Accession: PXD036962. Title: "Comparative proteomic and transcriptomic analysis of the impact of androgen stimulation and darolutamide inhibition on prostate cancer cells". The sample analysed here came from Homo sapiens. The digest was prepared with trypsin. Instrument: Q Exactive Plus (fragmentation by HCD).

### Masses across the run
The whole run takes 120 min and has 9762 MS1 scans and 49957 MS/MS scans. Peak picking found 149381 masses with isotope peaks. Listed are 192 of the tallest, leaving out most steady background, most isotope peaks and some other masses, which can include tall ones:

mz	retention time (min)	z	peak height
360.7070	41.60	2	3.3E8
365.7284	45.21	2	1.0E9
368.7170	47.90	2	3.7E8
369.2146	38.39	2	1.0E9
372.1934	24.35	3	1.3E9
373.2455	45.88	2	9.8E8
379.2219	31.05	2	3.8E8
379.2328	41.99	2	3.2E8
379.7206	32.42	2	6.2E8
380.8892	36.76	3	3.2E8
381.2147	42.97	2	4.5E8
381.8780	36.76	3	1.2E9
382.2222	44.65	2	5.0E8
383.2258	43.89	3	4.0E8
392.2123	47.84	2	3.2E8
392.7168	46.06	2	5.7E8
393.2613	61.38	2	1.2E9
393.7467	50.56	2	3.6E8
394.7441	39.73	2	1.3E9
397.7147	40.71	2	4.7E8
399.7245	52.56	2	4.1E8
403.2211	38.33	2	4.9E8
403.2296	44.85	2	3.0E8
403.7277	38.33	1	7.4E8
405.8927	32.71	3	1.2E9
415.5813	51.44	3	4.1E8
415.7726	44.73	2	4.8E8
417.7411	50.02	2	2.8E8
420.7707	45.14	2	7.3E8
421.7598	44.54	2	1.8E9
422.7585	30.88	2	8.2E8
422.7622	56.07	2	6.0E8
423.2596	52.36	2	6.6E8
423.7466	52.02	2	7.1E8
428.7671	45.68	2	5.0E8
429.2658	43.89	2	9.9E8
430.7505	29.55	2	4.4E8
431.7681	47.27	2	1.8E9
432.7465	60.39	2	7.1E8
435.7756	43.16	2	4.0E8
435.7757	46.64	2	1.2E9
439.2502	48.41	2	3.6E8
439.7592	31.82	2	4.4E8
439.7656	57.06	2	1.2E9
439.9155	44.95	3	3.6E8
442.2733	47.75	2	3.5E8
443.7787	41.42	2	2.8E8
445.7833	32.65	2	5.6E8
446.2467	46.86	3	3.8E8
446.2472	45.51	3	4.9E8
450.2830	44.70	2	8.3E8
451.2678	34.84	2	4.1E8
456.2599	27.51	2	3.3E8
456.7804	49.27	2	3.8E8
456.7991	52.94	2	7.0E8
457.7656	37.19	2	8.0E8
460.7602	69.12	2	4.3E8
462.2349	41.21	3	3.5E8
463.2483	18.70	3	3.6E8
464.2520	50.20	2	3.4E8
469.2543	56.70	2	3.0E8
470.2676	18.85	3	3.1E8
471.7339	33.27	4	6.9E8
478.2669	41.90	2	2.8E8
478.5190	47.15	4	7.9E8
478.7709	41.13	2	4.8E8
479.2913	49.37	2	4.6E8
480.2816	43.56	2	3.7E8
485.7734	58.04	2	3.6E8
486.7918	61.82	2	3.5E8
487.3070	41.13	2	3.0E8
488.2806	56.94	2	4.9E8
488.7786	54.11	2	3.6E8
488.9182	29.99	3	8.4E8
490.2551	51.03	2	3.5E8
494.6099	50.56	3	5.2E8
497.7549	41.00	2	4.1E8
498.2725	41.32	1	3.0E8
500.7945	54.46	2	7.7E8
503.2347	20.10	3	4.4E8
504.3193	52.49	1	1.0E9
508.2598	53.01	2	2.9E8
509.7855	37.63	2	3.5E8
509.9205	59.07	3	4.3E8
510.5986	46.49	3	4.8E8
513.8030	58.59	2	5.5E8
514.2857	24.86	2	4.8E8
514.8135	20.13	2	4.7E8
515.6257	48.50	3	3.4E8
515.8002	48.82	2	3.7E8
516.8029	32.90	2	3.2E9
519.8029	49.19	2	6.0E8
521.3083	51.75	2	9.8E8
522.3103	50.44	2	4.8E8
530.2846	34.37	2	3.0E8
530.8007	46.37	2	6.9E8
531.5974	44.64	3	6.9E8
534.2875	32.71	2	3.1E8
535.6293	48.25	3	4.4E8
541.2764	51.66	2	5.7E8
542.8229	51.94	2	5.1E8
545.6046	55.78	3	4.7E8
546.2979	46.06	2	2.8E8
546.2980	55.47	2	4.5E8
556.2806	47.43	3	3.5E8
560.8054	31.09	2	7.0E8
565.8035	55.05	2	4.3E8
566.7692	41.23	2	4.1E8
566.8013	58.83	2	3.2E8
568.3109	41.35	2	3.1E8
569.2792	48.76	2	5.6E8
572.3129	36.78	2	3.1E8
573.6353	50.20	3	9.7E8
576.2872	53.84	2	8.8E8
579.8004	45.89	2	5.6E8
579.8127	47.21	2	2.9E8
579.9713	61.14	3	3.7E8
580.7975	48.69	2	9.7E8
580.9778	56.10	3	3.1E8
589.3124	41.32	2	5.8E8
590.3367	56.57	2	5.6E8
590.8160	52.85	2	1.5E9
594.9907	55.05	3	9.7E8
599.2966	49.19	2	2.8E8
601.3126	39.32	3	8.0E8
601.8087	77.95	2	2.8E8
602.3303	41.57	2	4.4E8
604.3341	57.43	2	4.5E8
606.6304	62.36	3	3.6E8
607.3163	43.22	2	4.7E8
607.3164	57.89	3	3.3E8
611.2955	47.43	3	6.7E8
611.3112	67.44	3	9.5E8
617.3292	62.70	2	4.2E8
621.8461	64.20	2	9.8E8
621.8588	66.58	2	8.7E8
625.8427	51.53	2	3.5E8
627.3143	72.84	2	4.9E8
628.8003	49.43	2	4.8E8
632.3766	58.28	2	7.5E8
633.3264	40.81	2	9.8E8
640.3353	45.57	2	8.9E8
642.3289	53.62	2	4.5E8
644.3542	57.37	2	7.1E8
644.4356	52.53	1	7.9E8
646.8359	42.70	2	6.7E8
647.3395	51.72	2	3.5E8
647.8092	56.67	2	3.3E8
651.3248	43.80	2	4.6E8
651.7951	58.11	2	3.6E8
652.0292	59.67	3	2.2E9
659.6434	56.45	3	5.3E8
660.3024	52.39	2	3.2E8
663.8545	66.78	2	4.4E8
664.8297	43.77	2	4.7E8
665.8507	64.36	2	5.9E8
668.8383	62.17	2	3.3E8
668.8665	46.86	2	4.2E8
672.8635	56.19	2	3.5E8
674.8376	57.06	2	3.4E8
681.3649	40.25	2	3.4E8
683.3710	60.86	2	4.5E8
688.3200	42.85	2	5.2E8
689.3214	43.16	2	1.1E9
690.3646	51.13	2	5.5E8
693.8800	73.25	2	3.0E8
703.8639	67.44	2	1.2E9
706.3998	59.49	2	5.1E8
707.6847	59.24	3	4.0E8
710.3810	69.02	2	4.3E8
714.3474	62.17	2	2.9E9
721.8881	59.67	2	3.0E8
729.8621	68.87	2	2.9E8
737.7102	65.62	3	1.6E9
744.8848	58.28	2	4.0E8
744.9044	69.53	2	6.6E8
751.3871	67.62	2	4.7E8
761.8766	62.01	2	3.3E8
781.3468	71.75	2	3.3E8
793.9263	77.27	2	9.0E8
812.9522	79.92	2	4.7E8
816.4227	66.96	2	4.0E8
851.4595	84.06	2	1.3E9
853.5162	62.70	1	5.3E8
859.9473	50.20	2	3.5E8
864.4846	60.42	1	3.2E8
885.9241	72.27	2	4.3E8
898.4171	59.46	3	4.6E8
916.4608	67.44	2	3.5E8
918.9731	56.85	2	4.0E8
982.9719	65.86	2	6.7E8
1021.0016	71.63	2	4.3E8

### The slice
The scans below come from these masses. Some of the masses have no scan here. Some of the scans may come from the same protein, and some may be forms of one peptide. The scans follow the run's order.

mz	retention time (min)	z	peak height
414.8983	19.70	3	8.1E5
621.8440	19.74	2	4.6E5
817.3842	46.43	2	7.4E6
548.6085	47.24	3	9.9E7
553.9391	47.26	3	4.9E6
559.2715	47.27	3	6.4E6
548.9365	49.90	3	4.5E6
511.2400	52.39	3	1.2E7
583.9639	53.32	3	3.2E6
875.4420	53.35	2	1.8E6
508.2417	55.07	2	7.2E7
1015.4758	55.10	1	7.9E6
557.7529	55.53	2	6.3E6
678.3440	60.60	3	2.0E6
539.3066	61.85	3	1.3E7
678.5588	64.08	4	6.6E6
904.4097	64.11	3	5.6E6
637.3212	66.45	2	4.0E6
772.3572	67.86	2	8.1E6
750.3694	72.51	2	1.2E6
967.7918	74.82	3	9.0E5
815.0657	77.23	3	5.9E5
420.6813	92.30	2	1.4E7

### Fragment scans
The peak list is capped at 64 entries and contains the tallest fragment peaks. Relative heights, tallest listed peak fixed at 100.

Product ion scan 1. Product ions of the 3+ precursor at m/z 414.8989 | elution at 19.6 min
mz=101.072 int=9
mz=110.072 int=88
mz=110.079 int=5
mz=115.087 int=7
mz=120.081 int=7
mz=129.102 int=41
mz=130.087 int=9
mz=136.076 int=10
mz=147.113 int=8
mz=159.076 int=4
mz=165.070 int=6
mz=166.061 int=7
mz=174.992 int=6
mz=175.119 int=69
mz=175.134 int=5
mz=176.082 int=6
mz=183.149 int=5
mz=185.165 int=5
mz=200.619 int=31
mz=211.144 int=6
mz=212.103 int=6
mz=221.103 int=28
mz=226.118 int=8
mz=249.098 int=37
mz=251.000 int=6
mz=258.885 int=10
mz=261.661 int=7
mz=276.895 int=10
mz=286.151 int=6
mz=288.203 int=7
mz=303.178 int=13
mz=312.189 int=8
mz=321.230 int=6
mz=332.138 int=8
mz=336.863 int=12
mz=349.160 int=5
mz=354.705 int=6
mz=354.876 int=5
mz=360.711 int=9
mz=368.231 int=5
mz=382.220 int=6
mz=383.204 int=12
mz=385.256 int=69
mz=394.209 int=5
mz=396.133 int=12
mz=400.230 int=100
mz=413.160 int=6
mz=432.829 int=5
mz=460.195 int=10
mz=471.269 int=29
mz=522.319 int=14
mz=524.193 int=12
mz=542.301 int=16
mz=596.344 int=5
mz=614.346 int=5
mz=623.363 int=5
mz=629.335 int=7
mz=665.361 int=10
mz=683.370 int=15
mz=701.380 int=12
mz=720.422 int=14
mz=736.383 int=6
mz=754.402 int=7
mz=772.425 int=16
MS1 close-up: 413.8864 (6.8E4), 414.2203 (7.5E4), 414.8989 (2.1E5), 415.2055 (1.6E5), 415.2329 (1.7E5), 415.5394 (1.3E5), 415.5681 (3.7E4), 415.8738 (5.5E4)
Annotation: 101.072: Q immonium | 175.119: y1 | 200.619: y3^2 | 286.151: y2-17 | 303.178: y2 | 312.189: internal-PLT | 321.230: b3-18 | 382.220: y3-18 | 383.204: y3-17 | 400.230: y3 | 471.269: y4 | 542.301: y5 | 596.344: b6-18 | 614.346: b6 | 629.335: y6 | 683.370: b7-18 | 701.380: b7 | 754.402: b8-18 | 772.425: b8
What it could be: {"KPLTSSSAAPQR": "99%"}

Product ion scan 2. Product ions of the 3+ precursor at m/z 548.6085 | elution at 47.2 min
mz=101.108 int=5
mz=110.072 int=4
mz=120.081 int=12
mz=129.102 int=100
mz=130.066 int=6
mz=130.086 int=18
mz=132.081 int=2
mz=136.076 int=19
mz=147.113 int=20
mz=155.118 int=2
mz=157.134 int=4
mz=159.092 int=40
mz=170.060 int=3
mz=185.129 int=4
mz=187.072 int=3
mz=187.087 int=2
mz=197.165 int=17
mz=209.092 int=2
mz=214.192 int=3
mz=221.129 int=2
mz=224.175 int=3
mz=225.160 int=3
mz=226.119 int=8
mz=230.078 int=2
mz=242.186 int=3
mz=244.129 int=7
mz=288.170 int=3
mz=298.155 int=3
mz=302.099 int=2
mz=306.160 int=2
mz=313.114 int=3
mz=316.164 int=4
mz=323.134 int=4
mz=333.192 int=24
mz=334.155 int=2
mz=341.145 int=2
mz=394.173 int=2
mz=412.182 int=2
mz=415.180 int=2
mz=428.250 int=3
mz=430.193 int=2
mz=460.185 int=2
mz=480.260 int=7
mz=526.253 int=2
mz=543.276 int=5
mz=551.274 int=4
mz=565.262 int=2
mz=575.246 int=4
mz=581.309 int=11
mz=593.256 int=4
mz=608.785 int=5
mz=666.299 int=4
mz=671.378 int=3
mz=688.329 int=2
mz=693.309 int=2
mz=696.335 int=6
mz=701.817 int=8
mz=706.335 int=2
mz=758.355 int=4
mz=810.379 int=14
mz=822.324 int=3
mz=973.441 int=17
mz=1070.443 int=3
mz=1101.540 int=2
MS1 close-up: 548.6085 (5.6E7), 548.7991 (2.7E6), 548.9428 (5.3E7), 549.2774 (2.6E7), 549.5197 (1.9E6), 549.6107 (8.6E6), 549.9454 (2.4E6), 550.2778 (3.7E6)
Annotation: 101.108: a1 | 120.081: F immonium | 129.102: y1-18 | 130.086: y1-17 | 136.076: Y immonium | 147.113: y1 | 157.134: internal-IA-28 | 159.092: W immonium | 185.129: internal-IA | 187.072: internal-AD | 214.192: a2 | 224.175: b2-18 | 225.160: b2-17 | 230.078: internal-ND | 242.186: b2 | 244.129: internal-DK | 302.099: internal-ADD | 306.160: internal-FW-28 | 316.164: y2-17 | 333.192: y2 | 334.155: internal-FW | 415.180: internal-IADD | 428.250: b4 | 430.193: internal-ADDK | 480.260: y3 | 526.253: b5-17 | 543.276: b5 | 551.274: y8^2 | 581.309: y4 | 608.785: y9^2 | 666.299: y10^2 | 671.378: b6 | 693.309: y11-17^2 | 696.335: y5 | 701.817: y11^2 | 758.355: y12^2 | 810.379: y6 | 973.441: y7 | 1101.540: y8
What it could be: {"KIADDKYNDTFWK": "99%"}

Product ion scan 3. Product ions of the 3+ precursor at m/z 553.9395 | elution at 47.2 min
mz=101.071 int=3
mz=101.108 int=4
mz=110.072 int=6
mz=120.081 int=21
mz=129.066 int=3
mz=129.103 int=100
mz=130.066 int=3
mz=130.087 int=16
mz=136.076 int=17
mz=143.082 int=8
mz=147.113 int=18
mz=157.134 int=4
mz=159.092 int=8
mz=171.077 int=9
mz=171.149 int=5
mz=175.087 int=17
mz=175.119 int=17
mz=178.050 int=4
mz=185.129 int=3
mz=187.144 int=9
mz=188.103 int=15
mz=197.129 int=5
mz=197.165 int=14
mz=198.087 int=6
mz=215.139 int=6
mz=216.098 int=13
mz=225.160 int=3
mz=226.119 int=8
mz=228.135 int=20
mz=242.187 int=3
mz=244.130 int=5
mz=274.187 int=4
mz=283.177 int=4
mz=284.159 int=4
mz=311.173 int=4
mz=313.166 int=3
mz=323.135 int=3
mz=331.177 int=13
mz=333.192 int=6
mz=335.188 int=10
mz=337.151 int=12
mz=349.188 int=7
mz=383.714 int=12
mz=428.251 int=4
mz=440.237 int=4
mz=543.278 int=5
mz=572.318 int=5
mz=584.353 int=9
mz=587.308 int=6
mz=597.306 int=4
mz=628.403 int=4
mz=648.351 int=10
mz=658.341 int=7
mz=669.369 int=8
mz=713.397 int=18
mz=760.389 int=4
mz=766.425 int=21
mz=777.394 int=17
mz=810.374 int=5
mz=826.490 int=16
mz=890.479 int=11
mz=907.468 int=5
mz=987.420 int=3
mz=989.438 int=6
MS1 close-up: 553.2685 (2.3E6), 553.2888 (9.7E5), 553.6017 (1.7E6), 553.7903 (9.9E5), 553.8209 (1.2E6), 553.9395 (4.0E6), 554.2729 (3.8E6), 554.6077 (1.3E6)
Against scan 2, the neutral mass is about 15.99 Da heavier. The peaks in common include scan 2's b2, b4, b5 and y1. Moved by the same mass: scan 2's y2 to 349.188, y4 to 597.306, y7 to 989.438.
Annotation: 101.108: a1 | 120.081: F immonium | 129.103: y1-18 | 130.087: y1-17 | 136.076: Y immonium | 147.113: y1 | 159.092: W immonium | 225.160: b2-17 | 242.187: b2 | 331.177: y2-18 | 349.188: y2 | 428.251: b4 | 543.278: b5 | 597.306: y4 | 989.438: y7
What it could be: {"KIADDKYNDTFW(+15.99)K": "75%", "none of these": "25%"}

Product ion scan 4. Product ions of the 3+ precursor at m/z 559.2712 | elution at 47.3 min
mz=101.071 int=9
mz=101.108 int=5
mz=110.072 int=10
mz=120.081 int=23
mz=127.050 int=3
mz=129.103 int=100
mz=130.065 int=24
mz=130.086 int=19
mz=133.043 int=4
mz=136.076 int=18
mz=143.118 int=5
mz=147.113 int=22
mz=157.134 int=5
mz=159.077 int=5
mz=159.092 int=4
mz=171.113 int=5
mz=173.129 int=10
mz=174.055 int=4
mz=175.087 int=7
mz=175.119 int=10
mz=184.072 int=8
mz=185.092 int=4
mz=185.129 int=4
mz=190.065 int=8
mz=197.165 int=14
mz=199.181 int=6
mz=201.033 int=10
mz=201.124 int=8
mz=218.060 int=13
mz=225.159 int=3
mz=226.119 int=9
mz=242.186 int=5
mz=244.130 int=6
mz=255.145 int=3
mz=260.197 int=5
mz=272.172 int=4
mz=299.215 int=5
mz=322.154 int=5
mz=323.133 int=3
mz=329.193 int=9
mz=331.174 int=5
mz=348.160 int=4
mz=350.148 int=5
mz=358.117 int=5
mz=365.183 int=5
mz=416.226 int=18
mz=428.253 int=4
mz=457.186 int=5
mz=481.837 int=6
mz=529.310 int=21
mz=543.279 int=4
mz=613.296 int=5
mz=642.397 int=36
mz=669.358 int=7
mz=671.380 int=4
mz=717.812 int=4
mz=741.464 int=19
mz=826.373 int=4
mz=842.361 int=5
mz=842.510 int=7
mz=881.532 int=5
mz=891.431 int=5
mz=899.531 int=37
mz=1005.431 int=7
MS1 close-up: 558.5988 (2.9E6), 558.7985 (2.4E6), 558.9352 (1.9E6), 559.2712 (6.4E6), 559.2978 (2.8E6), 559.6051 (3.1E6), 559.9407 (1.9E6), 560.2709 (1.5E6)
Compared with scan 2, this peptide measures about 31.99 Da heavier. Recurring here: scan 2's b2, b4, b5, b6 and y1. Moved by the same mass, divided by the ion's charge: scan 2's y2 to 365.183, y4 to 613.296, y6 to 842.361, y7 to 1005.431, y11^2 to 717.812.
Annotation: 101.108: a1 | 120.081: F immonium | 129.103: y1-18 | 130.086: y1-17 | 136.076: Y immonium | 147.113: y1 | 159.092: W immonium | 225.159: b2-17 | 242.186: b2 | 348.160: y2-17 | 365.183: y2 | 428.253: b4 | 543.279: b5 | 613.296: y4 | 671.380: b6 | 717.812: y11^2 | 842.361: y6 | 1005.431: y7
What it could be: {"KIADDKYNDTFW(+31.99)K": "90%"}

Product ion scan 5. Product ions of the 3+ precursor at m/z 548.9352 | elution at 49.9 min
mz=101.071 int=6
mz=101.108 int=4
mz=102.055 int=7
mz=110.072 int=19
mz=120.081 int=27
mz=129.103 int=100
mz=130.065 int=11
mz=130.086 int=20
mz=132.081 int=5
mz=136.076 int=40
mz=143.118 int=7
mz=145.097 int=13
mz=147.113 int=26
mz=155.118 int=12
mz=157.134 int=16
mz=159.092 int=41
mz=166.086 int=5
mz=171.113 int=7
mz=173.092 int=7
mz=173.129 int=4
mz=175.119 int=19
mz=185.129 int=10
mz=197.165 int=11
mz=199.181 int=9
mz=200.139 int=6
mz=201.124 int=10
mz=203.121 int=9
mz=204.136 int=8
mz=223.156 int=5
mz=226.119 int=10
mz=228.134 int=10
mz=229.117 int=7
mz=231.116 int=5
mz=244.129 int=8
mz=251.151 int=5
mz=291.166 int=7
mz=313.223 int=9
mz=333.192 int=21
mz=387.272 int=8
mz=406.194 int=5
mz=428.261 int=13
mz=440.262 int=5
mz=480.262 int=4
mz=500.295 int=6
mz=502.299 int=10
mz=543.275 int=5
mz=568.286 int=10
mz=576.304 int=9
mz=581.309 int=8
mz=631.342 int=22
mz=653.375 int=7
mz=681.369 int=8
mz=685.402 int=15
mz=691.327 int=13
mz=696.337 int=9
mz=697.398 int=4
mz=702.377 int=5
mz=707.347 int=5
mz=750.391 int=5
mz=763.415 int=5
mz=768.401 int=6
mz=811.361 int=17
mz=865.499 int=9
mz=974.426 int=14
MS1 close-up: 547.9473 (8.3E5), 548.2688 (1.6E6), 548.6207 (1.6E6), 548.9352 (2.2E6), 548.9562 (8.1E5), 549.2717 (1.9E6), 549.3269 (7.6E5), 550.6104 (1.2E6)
Compared with scan 2, this peptide measures about 0.98 Da heavier. The peaks in common include that scan's b5, y1, y2, y3, y4 and y5. Moved by the same mass: that scan's y6 to 811.361, y7 to 974.426.
Annotation: 101.108: a1 | 120.081: F immonium | 129.103: y1-18 | 130.086: y1-17 | 136.076: Y immonium | 147.113: y1 | 159.092: W immonium | 313.223: b3 | 333.192: y2 | 480.262: y3 | 543.275: b5 | 581.309: y4 | 696.337: y5 | 811.361: y6 | 974.426: y7
What it could be: {"KIADDKYN(+0.98)DTFWK": "99%"}

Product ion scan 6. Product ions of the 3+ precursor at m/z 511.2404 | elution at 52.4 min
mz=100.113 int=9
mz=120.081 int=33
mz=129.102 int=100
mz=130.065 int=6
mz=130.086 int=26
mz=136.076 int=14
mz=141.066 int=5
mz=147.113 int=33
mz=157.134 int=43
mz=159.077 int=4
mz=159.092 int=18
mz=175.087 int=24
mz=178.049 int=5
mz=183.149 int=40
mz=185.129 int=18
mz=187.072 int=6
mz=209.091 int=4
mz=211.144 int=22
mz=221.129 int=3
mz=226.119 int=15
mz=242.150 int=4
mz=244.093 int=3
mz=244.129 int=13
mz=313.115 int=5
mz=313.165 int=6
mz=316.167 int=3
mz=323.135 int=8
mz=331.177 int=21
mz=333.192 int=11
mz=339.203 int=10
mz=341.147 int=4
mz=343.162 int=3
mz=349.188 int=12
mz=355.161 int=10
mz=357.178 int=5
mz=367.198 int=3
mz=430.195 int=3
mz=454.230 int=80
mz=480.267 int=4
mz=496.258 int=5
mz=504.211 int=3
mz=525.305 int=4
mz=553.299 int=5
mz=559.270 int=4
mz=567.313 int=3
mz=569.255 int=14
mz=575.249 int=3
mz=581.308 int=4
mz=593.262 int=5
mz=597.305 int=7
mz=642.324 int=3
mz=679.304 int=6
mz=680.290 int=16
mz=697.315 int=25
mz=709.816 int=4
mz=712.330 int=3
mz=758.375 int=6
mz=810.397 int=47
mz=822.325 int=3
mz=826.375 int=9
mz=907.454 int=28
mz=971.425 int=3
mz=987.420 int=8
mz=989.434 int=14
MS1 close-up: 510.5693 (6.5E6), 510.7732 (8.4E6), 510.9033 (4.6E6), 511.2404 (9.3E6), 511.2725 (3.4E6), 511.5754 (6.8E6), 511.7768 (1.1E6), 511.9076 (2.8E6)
Annotation: 120.081: F immonium | 129.102: y1-18 | 130.086: y1-17 | 136.076: Y immonium | 147.113: y1 | 157.134: a2 | 159.092: W immonium | 185.129: b2 | 331.177: y2-18 | 349.188: y2 | 430.195: internal-ADDK | 496.258: y3 | 559.270: y8^2 | 597.305: y4 | 709.816: y11^2 | 712.330: y5 | 826.375: y6 | 971.425: y7-18 | 989.434: y7
What it could be: {"IADDKYNDTFW(+15.99)K": "70%", "none of these": "30%"}

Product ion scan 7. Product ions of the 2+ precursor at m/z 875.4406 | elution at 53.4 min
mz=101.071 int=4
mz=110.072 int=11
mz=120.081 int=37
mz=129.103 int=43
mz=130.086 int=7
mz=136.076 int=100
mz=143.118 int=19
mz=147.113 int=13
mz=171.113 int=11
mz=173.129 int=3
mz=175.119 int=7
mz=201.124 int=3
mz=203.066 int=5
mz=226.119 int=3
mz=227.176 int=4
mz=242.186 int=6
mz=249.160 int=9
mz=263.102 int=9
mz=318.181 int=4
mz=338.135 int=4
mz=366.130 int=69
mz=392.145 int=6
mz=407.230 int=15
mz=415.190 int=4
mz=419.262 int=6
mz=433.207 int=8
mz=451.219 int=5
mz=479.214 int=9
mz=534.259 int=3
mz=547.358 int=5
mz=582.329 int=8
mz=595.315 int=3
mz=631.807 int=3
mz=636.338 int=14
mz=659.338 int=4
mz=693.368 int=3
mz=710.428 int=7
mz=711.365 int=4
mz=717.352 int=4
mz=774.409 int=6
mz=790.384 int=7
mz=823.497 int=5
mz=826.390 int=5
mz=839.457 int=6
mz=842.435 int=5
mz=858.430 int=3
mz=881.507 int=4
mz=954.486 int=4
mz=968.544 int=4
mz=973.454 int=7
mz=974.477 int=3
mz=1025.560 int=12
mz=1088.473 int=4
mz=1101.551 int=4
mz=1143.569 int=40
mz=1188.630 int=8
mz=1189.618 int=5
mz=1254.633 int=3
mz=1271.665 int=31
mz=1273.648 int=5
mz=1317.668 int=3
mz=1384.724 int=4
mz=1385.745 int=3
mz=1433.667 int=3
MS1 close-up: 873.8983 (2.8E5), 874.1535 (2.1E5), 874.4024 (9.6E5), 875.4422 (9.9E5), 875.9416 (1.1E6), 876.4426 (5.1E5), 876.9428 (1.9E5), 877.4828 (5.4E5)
Annotation: 120.081: F immonium | 129.103: y1-18 | 130.086: y1-17 | 136.076: Y immonium | 143.118: a2 | 147.113: y1 | 171.113: b2 | 242.186: y2-18 | 318.181: b3 | 366.130: internal-SDY | 392.145: internal-FDE | 433.207: b4 | 479.214: internal-SDYI | 659.338: y11^2 | 790.384: y13^2 | 881.507: y7 | 968.544: y8 | 1025.560: y9 | 1188.630: y10 | 1317.668: y11
What it could be: {"GLFDEYGSKKSDYIK": "99%"}

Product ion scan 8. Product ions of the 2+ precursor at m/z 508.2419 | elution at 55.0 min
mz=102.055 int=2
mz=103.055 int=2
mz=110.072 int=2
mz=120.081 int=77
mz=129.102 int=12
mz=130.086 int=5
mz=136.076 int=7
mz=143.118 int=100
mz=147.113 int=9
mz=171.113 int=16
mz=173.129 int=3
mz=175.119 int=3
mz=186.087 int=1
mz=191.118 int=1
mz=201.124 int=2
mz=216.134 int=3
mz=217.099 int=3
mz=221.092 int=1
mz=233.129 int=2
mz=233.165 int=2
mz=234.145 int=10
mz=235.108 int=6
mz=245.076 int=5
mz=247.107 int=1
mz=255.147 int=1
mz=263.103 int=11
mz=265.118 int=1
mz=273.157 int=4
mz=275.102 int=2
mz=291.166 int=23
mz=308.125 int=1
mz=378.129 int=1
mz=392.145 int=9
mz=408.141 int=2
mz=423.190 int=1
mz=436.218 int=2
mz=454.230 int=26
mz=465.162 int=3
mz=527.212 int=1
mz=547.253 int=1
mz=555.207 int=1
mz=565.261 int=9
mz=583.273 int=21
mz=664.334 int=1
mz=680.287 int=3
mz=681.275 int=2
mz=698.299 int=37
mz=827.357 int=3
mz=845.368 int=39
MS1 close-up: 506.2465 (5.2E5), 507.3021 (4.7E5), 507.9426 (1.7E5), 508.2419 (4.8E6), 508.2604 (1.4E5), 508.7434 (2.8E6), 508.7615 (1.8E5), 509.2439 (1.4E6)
Against scan 7, the neutral mass is about 734.40 Da lighter. Recurring here: scan 7's b2 and y1. Shifted by that mass, divided by the ion's charge: that scan's y8 to 234.145 (y2 here), y9 to 291.166 (y3 here), y10 to 454.230 (y4 here), y11 to 583.273 (y5 here), y13^2 to 423.190 (y7^2 here).
Annotation: 102.055: E immonium | 120.081: F immonium | 129.102: y1-18 | 130.086: y1-17 | 136.076: Y immonium | 143.118: a2 | 147.113: y1 | 171.113: b2 | 216.134: y2-18 | 221.092: internal-YG | 234.145: y2 | 235.108: internal-FD-28 | 245.076: internal-DE | 263.103: internal-FD | 273.157: y3-18 | 291.166: y3 | 308.125: internal-YGS | 392.145: internal-FDE | 408.141: internal-DEY | 423.190: y7^2 | 436.218: y4-18 | 454.230: y4 | 465.162: internal-DEYG | 555.207: internal-FDEY | 565.261: y5-18 | 583.273: y5 | 680.287: y6-18 | 681.275: y6-17 | 698.299: y6 | 827.357: y7-18 | 845.368: y7
What it could be: {"GLFDEYGSK": "99%"}

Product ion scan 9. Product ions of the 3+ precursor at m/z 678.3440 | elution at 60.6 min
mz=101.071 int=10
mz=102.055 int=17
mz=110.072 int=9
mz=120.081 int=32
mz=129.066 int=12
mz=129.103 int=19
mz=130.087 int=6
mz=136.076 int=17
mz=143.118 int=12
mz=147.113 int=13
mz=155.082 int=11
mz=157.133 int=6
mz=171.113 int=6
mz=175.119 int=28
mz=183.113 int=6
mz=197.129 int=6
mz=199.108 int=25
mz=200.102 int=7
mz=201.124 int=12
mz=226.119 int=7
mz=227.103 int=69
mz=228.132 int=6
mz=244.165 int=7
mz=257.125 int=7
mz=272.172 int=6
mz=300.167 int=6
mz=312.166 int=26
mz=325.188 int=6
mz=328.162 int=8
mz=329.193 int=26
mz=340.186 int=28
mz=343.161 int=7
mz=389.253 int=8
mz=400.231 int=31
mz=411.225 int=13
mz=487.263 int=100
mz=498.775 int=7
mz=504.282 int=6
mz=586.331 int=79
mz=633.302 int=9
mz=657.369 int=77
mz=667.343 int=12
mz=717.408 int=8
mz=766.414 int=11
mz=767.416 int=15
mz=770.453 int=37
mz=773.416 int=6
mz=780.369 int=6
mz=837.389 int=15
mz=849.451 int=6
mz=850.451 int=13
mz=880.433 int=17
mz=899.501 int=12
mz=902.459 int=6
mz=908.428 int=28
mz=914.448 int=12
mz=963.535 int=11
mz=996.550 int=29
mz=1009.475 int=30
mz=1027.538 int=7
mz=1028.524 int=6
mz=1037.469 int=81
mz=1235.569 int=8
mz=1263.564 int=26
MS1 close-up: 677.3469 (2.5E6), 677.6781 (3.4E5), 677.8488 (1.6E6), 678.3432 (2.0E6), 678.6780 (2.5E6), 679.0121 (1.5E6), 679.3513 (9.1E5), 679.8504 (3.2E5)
Annotation: 102.055: E immonium | 120.081: F immonium | 143.118: internal-AV-28 | 155.082: internal-PG | 171.113: internal-AV | 175.119: y1 | 199.108: internal-EP-28 | 226.119: internal-APG | 227.103: internal-EP | 312.166: y3-17 | 329.193: y3 | 340.186: internal-PEL | 400.231: y4 | 411.225: internal-PELA | 487.263: y5 | 498.775: y10^2 | 586.331: y6 | 633.302: b5 | 657.369: y7 | 770.453: y8 | 780.369: b6 | 837.389: b7 | 880.433: a8 | 899.501: y9 | 908.428: b8 | 996.550: y10 | 1009.475: a9 | 1037.469: b9 | 1235.569: a11 | 1263.564: b11
What it could be: {"AFREEFGAEPELAVSAPGR": "99%"}
Looks chimeric with: GAAGALM(+15.99)VYDITR [z=2] - 129.066: b2 | 200.102: b3 | 257.125: b4 | 328.162: b5 | 389.253: y3 | 667.343: y5 | 766.414: y6

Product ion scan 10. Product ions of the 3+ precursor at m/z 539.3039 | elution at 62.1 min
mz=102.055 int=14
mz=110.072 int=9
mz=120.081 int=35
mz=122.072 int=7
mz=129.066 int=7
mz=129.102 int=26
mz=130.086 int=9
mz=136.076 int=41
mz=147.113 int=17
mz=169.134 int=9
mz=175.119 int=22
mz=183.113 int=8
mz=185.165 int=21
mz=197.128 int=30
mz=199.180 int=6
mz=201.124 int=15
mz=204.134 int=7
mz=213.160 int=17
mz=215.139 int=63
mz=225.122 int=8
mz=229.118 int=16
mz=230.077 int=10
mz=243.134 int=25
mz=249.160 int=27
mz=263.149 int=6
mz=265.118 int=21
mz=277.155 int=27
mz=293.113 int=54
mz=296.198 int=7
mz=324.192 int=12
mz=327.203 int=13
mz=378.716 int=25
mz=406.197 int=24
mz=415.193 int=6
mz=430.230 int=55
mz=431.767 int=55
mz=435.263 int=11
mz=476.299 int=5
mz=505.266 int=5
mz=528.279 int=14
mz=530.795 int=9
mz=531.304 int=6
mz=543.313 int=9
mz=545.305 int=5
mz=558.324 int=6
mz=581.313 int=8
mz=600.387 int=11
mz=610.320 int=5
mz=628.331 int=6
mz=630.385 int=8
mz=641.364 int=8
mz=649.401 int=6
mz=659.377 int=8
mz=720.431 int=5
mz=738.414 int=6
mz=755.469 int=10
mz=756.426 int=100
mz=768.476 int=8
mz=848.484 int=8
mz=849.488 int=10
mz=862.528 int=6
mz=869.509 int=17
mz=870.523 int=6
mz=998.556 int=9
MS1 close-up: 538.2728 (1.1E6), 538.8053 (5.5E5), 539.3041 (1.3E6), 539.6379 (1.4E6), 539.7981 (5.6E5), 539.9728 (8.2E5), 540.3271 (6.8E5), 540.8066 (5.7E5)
Annotation: 102.055: a1 | 129.102: y1-18 | 130.086: y1-17 | 136.076: Y immonium | 147.113: y1 | 185.165: internal-LV-28 | 213.160: internal-LV | 215.139: a2 | 225.122: b2-18 | 243.134: b2 | 249.160: internal-LY-28 | 265.118: internal-YE-28 | 277.155: internal-LY | 293.113: internal-YE | 324.192: b3-18 | 327.203: internal-PTK | 378.716: y7^2 | 406.197: internal-LYE | 430.230: y4 | 435.263: y8^2 | 505.266: internal-VLYE | 558.324: y5 | 581.313: y10^2 | 610.320: internal-PTKPGE | 641.364: y6-18 | 659.377: y6 | 738.414: y7-18 | 756.426: y7 | 869.509: y8 | 998.556: y9
What it could be: {"ELVLYEIPTKPGEK": "99%"}

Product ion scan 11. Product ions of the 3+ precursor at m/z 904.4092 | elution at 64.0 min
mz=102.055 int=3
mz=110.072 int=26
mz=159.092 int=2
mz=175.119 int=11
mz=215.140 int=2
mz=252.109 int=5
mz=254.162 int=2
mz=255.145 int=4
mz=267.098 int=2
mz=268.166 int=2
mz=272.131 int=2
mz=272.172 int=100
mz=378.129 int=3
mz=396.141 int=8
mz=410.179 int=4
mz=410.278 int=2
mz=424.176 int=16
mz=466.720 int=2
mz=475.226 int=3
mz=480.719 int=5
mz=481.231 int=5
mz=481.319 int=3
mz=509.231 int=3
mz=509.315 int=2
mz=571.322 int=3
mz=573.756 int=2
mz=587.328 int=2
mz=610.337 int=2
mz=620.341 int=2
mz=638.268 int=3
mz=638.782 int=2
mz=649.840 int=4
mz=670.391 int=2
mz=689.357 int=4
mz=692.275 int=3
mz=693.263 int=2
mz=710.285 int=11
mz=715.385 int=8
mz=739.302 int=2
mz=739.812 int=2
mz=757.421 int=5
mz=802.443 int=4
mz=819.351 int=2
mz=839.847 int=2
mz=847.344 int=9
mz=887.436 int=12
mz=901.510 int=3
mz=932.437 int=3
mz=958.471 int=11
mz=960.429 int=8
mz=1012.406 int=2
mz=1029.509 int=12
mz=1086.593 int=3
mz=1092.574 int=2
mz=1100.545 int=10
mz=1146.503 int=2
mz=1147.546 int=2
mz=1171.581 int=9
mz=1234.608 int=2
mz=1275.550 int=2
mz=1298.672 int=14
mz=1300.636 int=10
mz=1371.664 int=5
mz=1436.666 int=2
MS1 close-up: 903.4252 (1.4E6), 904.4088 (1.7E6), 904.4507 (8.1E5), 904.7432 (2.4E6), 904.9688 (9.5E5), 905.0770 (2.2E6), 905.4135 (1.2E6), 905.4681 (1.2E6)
Annotation: 102.055: E immonium | 110.072: H immonium | 159.092: W immonium | 175.119: y1 | 252.109: b2 | 254.162: y2-18 | 255.145: y2-17 | 272.172: y2 | 424.176: b7^2 | 480.719: b8^2 | 571.322: y5 | 573.756: b9^2 | 670.391: y6 | 692.275: b6-18 | 693.263: b6-17 | 710.285: b6 | 739.302: b12^2 | 757.421: y7 | 819.351: a7 | 839.847: b14^2 | 847.344: b7 | 932.437: a8 | 960.429: b8 | 1012.406: b17-18^2 | 1146.503: b9 | 1234.608: y11 | 1275.550: b10 | 1436.666: y13
What it could be: {"HNNDTQHIWESDSNEFSVIADPR": "99%"}

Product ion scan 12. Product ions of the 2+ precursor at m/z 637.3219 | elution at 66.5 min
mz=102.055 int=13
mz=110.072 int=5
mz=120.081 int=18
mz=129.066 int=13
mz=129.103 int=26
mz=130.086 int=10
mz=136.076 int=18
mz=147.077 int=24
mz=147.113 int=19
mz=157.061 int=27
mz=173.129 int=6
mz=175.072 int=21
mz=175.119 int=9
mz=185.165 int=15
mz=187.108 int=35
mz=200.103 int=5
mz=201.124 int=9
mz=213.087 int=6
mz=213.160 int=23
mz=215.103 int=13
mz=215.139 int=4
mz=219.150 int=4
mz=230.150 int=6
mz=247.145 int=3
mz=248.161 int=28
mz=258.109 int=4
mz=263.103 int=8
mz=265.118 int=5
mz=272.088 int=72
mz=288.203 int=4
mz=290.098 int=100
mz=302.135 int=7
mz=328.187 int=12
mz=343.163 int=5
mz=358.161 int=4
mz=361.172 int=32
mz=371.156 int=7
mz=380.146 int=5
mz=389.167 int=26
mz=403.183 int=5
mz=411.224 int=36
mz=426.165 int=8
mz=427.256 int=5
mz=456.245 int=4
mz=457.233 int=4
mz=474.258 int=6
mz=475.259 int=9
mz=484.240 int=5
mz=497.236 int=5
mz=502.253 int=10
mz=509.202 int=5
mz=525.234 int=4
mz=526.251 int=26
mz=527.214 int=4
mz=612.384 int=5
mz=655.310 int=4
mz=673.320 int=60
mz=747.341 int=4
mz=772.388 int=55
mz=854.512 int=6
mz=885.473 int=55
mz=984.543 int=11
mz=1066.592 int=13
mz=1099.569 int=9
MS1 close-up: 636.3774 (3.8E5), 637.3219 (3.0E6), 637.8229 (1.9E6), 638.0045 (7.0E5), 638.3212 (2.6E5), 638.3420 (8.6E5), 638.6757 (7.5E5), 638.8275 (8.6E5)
Annotation: 120.081: F immonium | 129.103: y1-18 | 130.086: y1-17 | 136.076: Y immonium | 147.077: a2 | 147.113: y1 | 157.061: b2-18 | 175.072: b2 | 185.165: internal-VL-28 | 187.108: internal-DV-28 | 213.160: internal-VL | 215.103: internal-DV | 219.150: internal-VF-28 | 230.150: y2-18 | 247.145: internal-VF | 248.161: y2 | 263.103: internal-FD | 265.118: internal-YT | 272.088: b3-18 | 290.098: b3 | 302.135: internal-SDV | 328.187: internal-DVL | 361.172: a4 | 371.156: b4-18 | 380.146: internal-DYT | 389.167: b4 | 411.224: y3 | 426.165: internal-FDY | 427.256: internal-DVLV | 474.258: a5 | 475.259: internal-LVFD | 484.240: b5-18 | 502.253: b5 | 525.234: internal-VFDY | 526.251: y4 | 527.214: internal-FDYT | 655.310: y5-18 | 673.320: y5 | 772.388: y6 | 885.473: y7 | 984.543: y8 | 1099.569: y9
What it could be: {"SSDVLVFDYTK": "99%"}

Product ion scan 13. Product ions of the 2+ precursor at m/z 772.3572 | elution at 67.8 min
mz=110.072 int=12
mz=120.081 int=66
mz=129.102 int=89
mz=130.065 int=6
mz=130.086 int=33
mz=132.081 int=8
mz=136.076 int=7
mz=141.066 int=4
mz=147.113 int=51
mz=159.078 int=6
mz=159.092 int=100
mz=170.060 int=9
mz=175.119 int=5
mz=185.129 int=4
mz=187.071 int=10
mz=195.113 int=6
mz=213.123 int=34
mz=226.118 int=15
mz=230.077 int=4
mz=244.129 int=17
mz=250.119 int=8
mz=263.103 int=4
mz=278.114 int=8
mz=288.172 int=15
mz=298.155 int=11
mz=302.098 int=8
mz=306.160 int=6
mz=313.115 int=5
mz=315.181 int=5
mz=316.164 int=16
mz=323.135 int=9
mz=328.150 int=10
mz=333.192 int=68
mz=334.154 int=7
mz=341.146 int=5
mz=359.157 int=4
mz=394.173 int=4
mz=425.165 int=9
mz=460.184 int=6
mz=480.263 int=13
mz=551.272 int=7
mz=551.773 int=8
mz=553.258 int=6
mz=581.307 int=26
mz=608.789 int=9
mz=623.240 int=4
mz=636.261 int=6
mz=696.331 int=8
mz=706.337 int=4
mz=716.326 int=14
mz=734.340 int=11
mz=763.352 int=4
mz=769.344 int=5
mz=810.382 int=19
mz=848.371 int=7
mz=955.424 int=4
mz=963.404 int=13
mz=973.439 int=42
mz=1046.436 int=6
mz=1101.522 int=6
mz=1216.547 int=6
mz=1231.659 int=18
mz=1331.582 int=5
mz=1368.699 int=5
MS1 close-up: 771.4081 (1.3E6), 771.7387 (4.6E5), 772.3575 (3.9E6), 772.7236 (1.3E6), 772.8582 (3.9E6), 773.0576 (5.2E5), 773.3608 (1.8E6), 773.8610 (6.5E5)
Against scan 2, this peptide measures about 100.10 Da lighter. The peaks in common include that scan's y3, y4, y5, y6, y7, y8, y8^2 and y9^2. Moved by the same mass: scan 2's b4 to 328.150 (b3 here).
Annotation: 120.081: F immonium | 129.102: y1-18 | 130.086: y1-17 | 136.076: Y immonium | 147.113: y1 | 159.078: internal-AD-28 | 159.092: W immonium | 185.129: a2 | 187.071: internal-AD | 195.113: b2-18 | 213.123: b2 | 230.077: internal-ND | 244.129: internal-DK | 250.119: internal-YN-28 | 278.114: internal-YN | 302.098: internal-ADD | 306.160: internal-FW-28 | 315.181: y2-18 | 316.164: y2-17 | 328.150: b3 | 333.192: y2 | 334.154: internal-FW | 359.157: b6-17^2 | 425.165: b4-18 | 480.263: y3 | 551.272: y8^2 | 551.773: y8^2 isotope | 553.258: b5-18 | 581.307: y4 | 608.789: y9^2 | 696.331: y5 | 706.337: a6 | 716.326: b6-18 | 734.340: b6 | 763.352: p-18^2 | 810.382: y6 | 848.371: b7 | 955.424: y7-18 | 963.404: b8 | 973.439: y7 | 1046.436: b9-18 | 1101.522: y8 | 1216.547: y9 | 1331.582: y10
What it could be: {"(+27.99)-IADDKYNDTFWK": "85%", "none of these": "15%"}

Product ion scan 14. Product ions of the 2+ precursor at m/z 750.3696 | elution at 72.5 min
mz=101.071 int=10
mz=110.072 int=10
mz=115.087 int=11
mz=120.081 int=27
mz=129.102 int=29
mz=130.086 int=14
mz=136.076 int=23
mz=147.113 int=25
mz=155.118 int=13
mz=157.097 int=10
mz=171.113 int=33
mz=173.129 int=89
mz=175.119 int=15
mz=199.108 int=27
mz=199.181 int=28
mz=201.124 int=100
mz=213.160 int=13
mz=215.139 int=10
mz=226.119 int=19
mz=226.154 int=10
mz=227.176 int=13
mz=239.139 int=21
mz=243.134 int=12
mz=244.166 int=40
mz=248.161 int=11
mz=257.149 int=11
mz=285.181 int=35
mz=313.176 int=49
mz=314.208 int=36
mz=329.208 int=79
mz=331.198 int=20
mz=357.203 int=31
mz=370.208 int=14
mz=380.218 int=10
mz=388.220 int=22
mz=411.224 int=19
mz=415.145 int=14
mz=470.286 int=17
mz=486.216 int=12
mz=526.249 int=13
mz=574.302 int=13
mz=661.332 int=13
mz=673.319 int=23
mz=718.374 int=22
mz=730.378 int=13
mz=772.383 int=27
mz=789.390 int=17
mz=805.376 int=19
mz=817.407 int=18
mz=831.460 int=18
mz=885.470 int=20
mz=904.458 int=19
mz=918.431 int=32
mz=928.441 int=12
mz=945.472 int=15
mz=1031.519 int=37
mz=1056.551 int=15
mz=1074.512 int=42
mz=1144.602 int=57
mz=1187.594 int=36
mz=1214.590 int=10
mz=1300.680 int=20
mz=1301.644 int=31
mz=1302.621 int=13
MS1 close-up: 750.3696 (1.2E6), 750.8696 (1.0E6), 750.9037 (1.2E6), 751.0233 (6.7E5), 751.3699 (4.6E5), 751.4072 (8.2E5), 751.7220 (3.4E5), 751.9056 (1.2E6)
Compared with scan 12, the neutral mass is about 226.10 Da heavier. The peaks in common include scan 12's y1, y2, y3, y4, y5, y6 and y7.
Annotation: 120.081: F immonium | 129.102: y1-18 | 130.086: y1-17 | 136.076: Y immonium | 147.113: y1 | 171.113: a2 | 199.108: b2 | 248.161: y2 | 411.224: y3 | 526.249: y4 | 673.319: y5 | 772.383: y6 | 885.470: y7 | 1214.590: y10 | 1301.644: y11
What it could be: {"TPSS(+27.99)DVLVFDYTK": "80%", "none of these": "20%"}

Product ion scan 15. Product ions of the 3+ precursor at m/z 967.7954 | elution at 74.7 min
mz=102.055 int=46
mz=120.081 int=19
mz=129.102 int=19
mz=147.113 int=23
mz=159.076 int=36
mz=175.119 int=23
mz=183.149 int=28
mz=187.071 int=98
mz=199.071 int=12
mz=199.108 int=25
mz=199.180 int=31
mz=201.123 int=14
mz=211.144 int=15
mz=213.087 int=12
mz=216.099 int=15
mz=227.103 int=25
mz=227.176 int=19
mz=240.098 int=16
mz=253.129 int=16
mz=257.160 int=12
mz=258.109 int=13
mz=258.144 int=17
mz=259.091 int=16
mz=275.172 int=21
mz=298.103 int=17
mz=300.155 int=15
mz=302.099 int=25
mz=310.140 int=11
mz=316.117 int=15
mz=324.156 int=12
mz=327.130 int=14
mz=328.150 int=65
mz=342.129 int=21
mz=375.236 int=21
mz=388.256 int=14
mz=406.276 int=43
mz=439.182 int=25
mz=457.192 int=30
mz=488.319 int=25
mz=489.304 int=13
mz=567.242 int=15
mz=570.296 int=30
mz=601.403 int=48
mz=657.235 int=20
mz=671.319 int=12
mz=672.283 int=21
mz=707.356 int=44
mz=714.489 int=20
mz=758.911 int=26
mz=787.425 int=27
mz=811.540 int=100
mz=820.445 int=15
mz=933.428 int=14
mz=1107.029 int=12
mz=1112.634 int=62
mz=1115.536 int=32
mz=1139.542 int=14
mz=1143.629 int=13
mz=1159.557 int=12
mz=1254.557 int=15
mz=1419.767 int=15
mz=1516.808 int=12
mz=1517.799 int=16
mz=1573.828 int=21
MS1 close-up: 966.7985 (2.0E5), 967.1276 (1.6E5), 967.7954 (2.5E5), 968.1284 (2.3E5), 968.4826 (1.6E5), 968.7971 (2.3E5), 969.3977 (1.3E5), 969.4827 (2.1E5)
Annotation: 102.055: E immonium | 120.081: F immonium | 129.102: y1-18 | 147.113: y1 | 199.108: b2 | 201.123: y2-17 | 300.155: a3 | 302.099: internal-EDG | 310.140: b3-18 | 324.156: internal-PPE | 328.150: b3 | 342.129: internal-PED | 439.182: b4-18 | 457.192: b4 | 567.242: b5-18 | 570.296: y6 | 657.235: internal-PEDAED | 672.283: b6 | 707.356: y7 | 758.911: y14^2 | 787.425: y15^2 | 820.445: y8 | 1107.029: y21-17^2 | 1115.536: y21^2 | 1419.767: y13 | 1516.808: y14 | 1517.799: y14 isotope | 1573.828: y15
What it could be: {"(+27.99)-IGEEQSPEDAEDGPPELLFIHGGHTAK": "30%", "none of these": "70%"}

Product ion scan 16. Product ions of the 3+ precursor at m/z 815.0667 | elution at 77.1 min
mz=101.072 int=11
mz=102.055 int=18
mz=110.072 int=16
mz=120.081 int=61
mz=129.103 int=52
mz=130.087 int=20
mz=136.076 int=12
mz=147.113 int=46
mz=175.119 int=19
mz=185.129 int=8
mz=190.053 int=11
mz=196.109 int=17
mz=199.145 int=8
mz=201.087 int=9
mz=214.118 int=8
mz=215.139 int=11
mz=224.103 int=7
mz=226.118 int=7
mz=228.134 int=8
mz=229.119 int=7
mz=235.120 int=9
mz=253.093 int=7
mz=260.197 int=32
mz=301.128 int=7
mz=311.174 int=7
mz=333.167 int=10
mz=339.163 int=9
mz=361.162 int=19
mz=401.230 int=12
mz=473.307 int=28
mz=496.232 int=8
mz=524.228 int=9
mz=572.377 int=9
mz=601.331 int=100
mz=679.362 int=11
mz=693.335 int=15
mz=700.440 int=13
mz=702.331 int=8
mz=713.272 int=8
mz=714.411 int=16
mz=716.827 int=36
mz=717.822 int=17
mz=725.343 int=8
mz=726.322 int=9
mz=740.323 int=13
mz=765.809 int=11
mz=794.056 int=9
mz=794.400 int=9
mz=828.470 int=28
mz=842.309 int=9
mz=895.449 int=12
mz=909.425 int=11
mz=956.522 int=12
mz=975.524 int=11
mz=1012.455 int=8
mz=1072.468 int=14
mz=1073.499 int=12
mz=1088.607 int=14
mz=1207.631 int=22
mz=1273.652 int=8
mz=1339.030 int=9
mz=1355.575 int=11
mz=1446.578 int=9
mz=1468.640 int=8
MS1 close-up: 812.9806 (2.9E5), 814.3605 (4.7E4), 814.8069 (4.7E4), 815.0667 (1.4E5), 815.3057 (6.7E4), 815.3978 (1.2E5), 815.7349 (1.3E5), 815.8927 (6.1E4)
Annotation: 101.072: Q immonium | 102.055: E immonium | 129.103: y1-18 | 130.087: y1-17 | 147.113: y1 | 214.118: internal-GVG | 226.118: b2-17 | 260.197: y2 | 473.307: y4 | 572.377: y5 | 700.440: y6 | 725.343: b8 | 726.322: b15-17^2 | 975.524: y8 | 1088.607: y9 | 1355.575: b14 | 1468.640: b15
What it could be: {"KNPGVGN(+0.98)GDDEAAELM(+15.99)QQVNVLK": "80%", "KN(+0.98)PGVGNGDDEAAELM(+15.99)QQVNVLK": "10%", "none of these": "10%"}

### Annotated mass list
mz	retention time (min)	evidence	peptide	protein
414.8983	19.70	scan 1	KPLTSSSAAPQR	MAPRE1
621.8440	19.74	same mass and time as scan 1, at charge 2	KPLTSSSAAPQR	MAPRE1
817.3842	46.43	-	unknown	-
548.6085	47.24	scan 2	KIADDKYNDTFWK	HSP90B1
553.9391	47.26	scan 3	KIADDKYNDTFW(+15.99)K (uncertain)	HSP90B1, if the peptide is right
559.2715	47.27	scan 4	KIADDKYNDTFW(+31.99)K	HSP90B1
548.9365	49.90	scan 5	KIADDKYN(+0.98)DTFWK	HSP90B1
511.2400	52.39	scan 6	IADDKYNDTFW(+15.99)K (uncertain)	HSP90B1, if the peptide is right
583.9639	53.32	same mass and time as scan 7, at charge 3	GLFDEYGSKKSDYIK	HSP90B1 (or a close relative)
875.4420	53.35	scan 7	GLFDEYGSKKSDYIK	HSP90B1 (or a close relative)
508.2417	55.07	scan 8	GLFDEYGSK	HSP90B1 (or a close relative)
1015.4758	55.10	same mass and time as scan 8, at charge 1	GLFDEYGSK	HSP90B1 (or a close relative)
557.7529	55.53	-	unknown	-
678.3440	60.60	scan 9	AFREEFGAEPELAVSAPGR	GALK1
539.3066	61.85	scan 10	ELVLYEIPTKPGEK	VARS2
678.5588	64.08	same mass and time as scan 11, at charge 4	HNNDTQHIWESDSNEFSVIADPR	HSP90B1
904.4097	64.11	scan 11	HNNDTQHIWESDSNEFSVIADPR	HSP90B1
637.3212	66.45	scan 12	SSDVLVFDYTK	RBBP4 (or a close relative)
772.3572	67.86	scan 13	(+27.99)-IADDKYNDTFWK	HSP90B1
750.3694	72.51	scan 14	TPSS(+27.99)DVLVFDYTK (uncertain)	RBBP4 (or a close relative), if the peptide is right
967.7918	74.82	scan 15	(+27.99)-IGEEQSPEDAEDGPPELLFIHGGHTAK (only a guess)	RBBP4, if the peptide is right
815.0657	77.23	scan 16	KNPGVGN(+0.98)GDDEAAELM(+15.99)QQVNVLK (site uncertain)	MAPRE1
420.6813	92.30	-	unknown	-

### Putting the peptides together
- Scans 1 and 16: 2 peptides of Microtubule-associated protein RP/EB family member 1 (MAPRE1, Q15691). These scans cover residues 151-162 and 182-204 of its 268 residues.
- Scans 2, 4, 5, 7, 8, 11 and 13: 5 peptides of Endoplasmin (HSP90B1, P14625). These scans cover residues 215-237, 396-410 and 474-486 of its 803 residues. 2 of the peptides could also come from a close relative. Scans 3 and 6 may belong here too.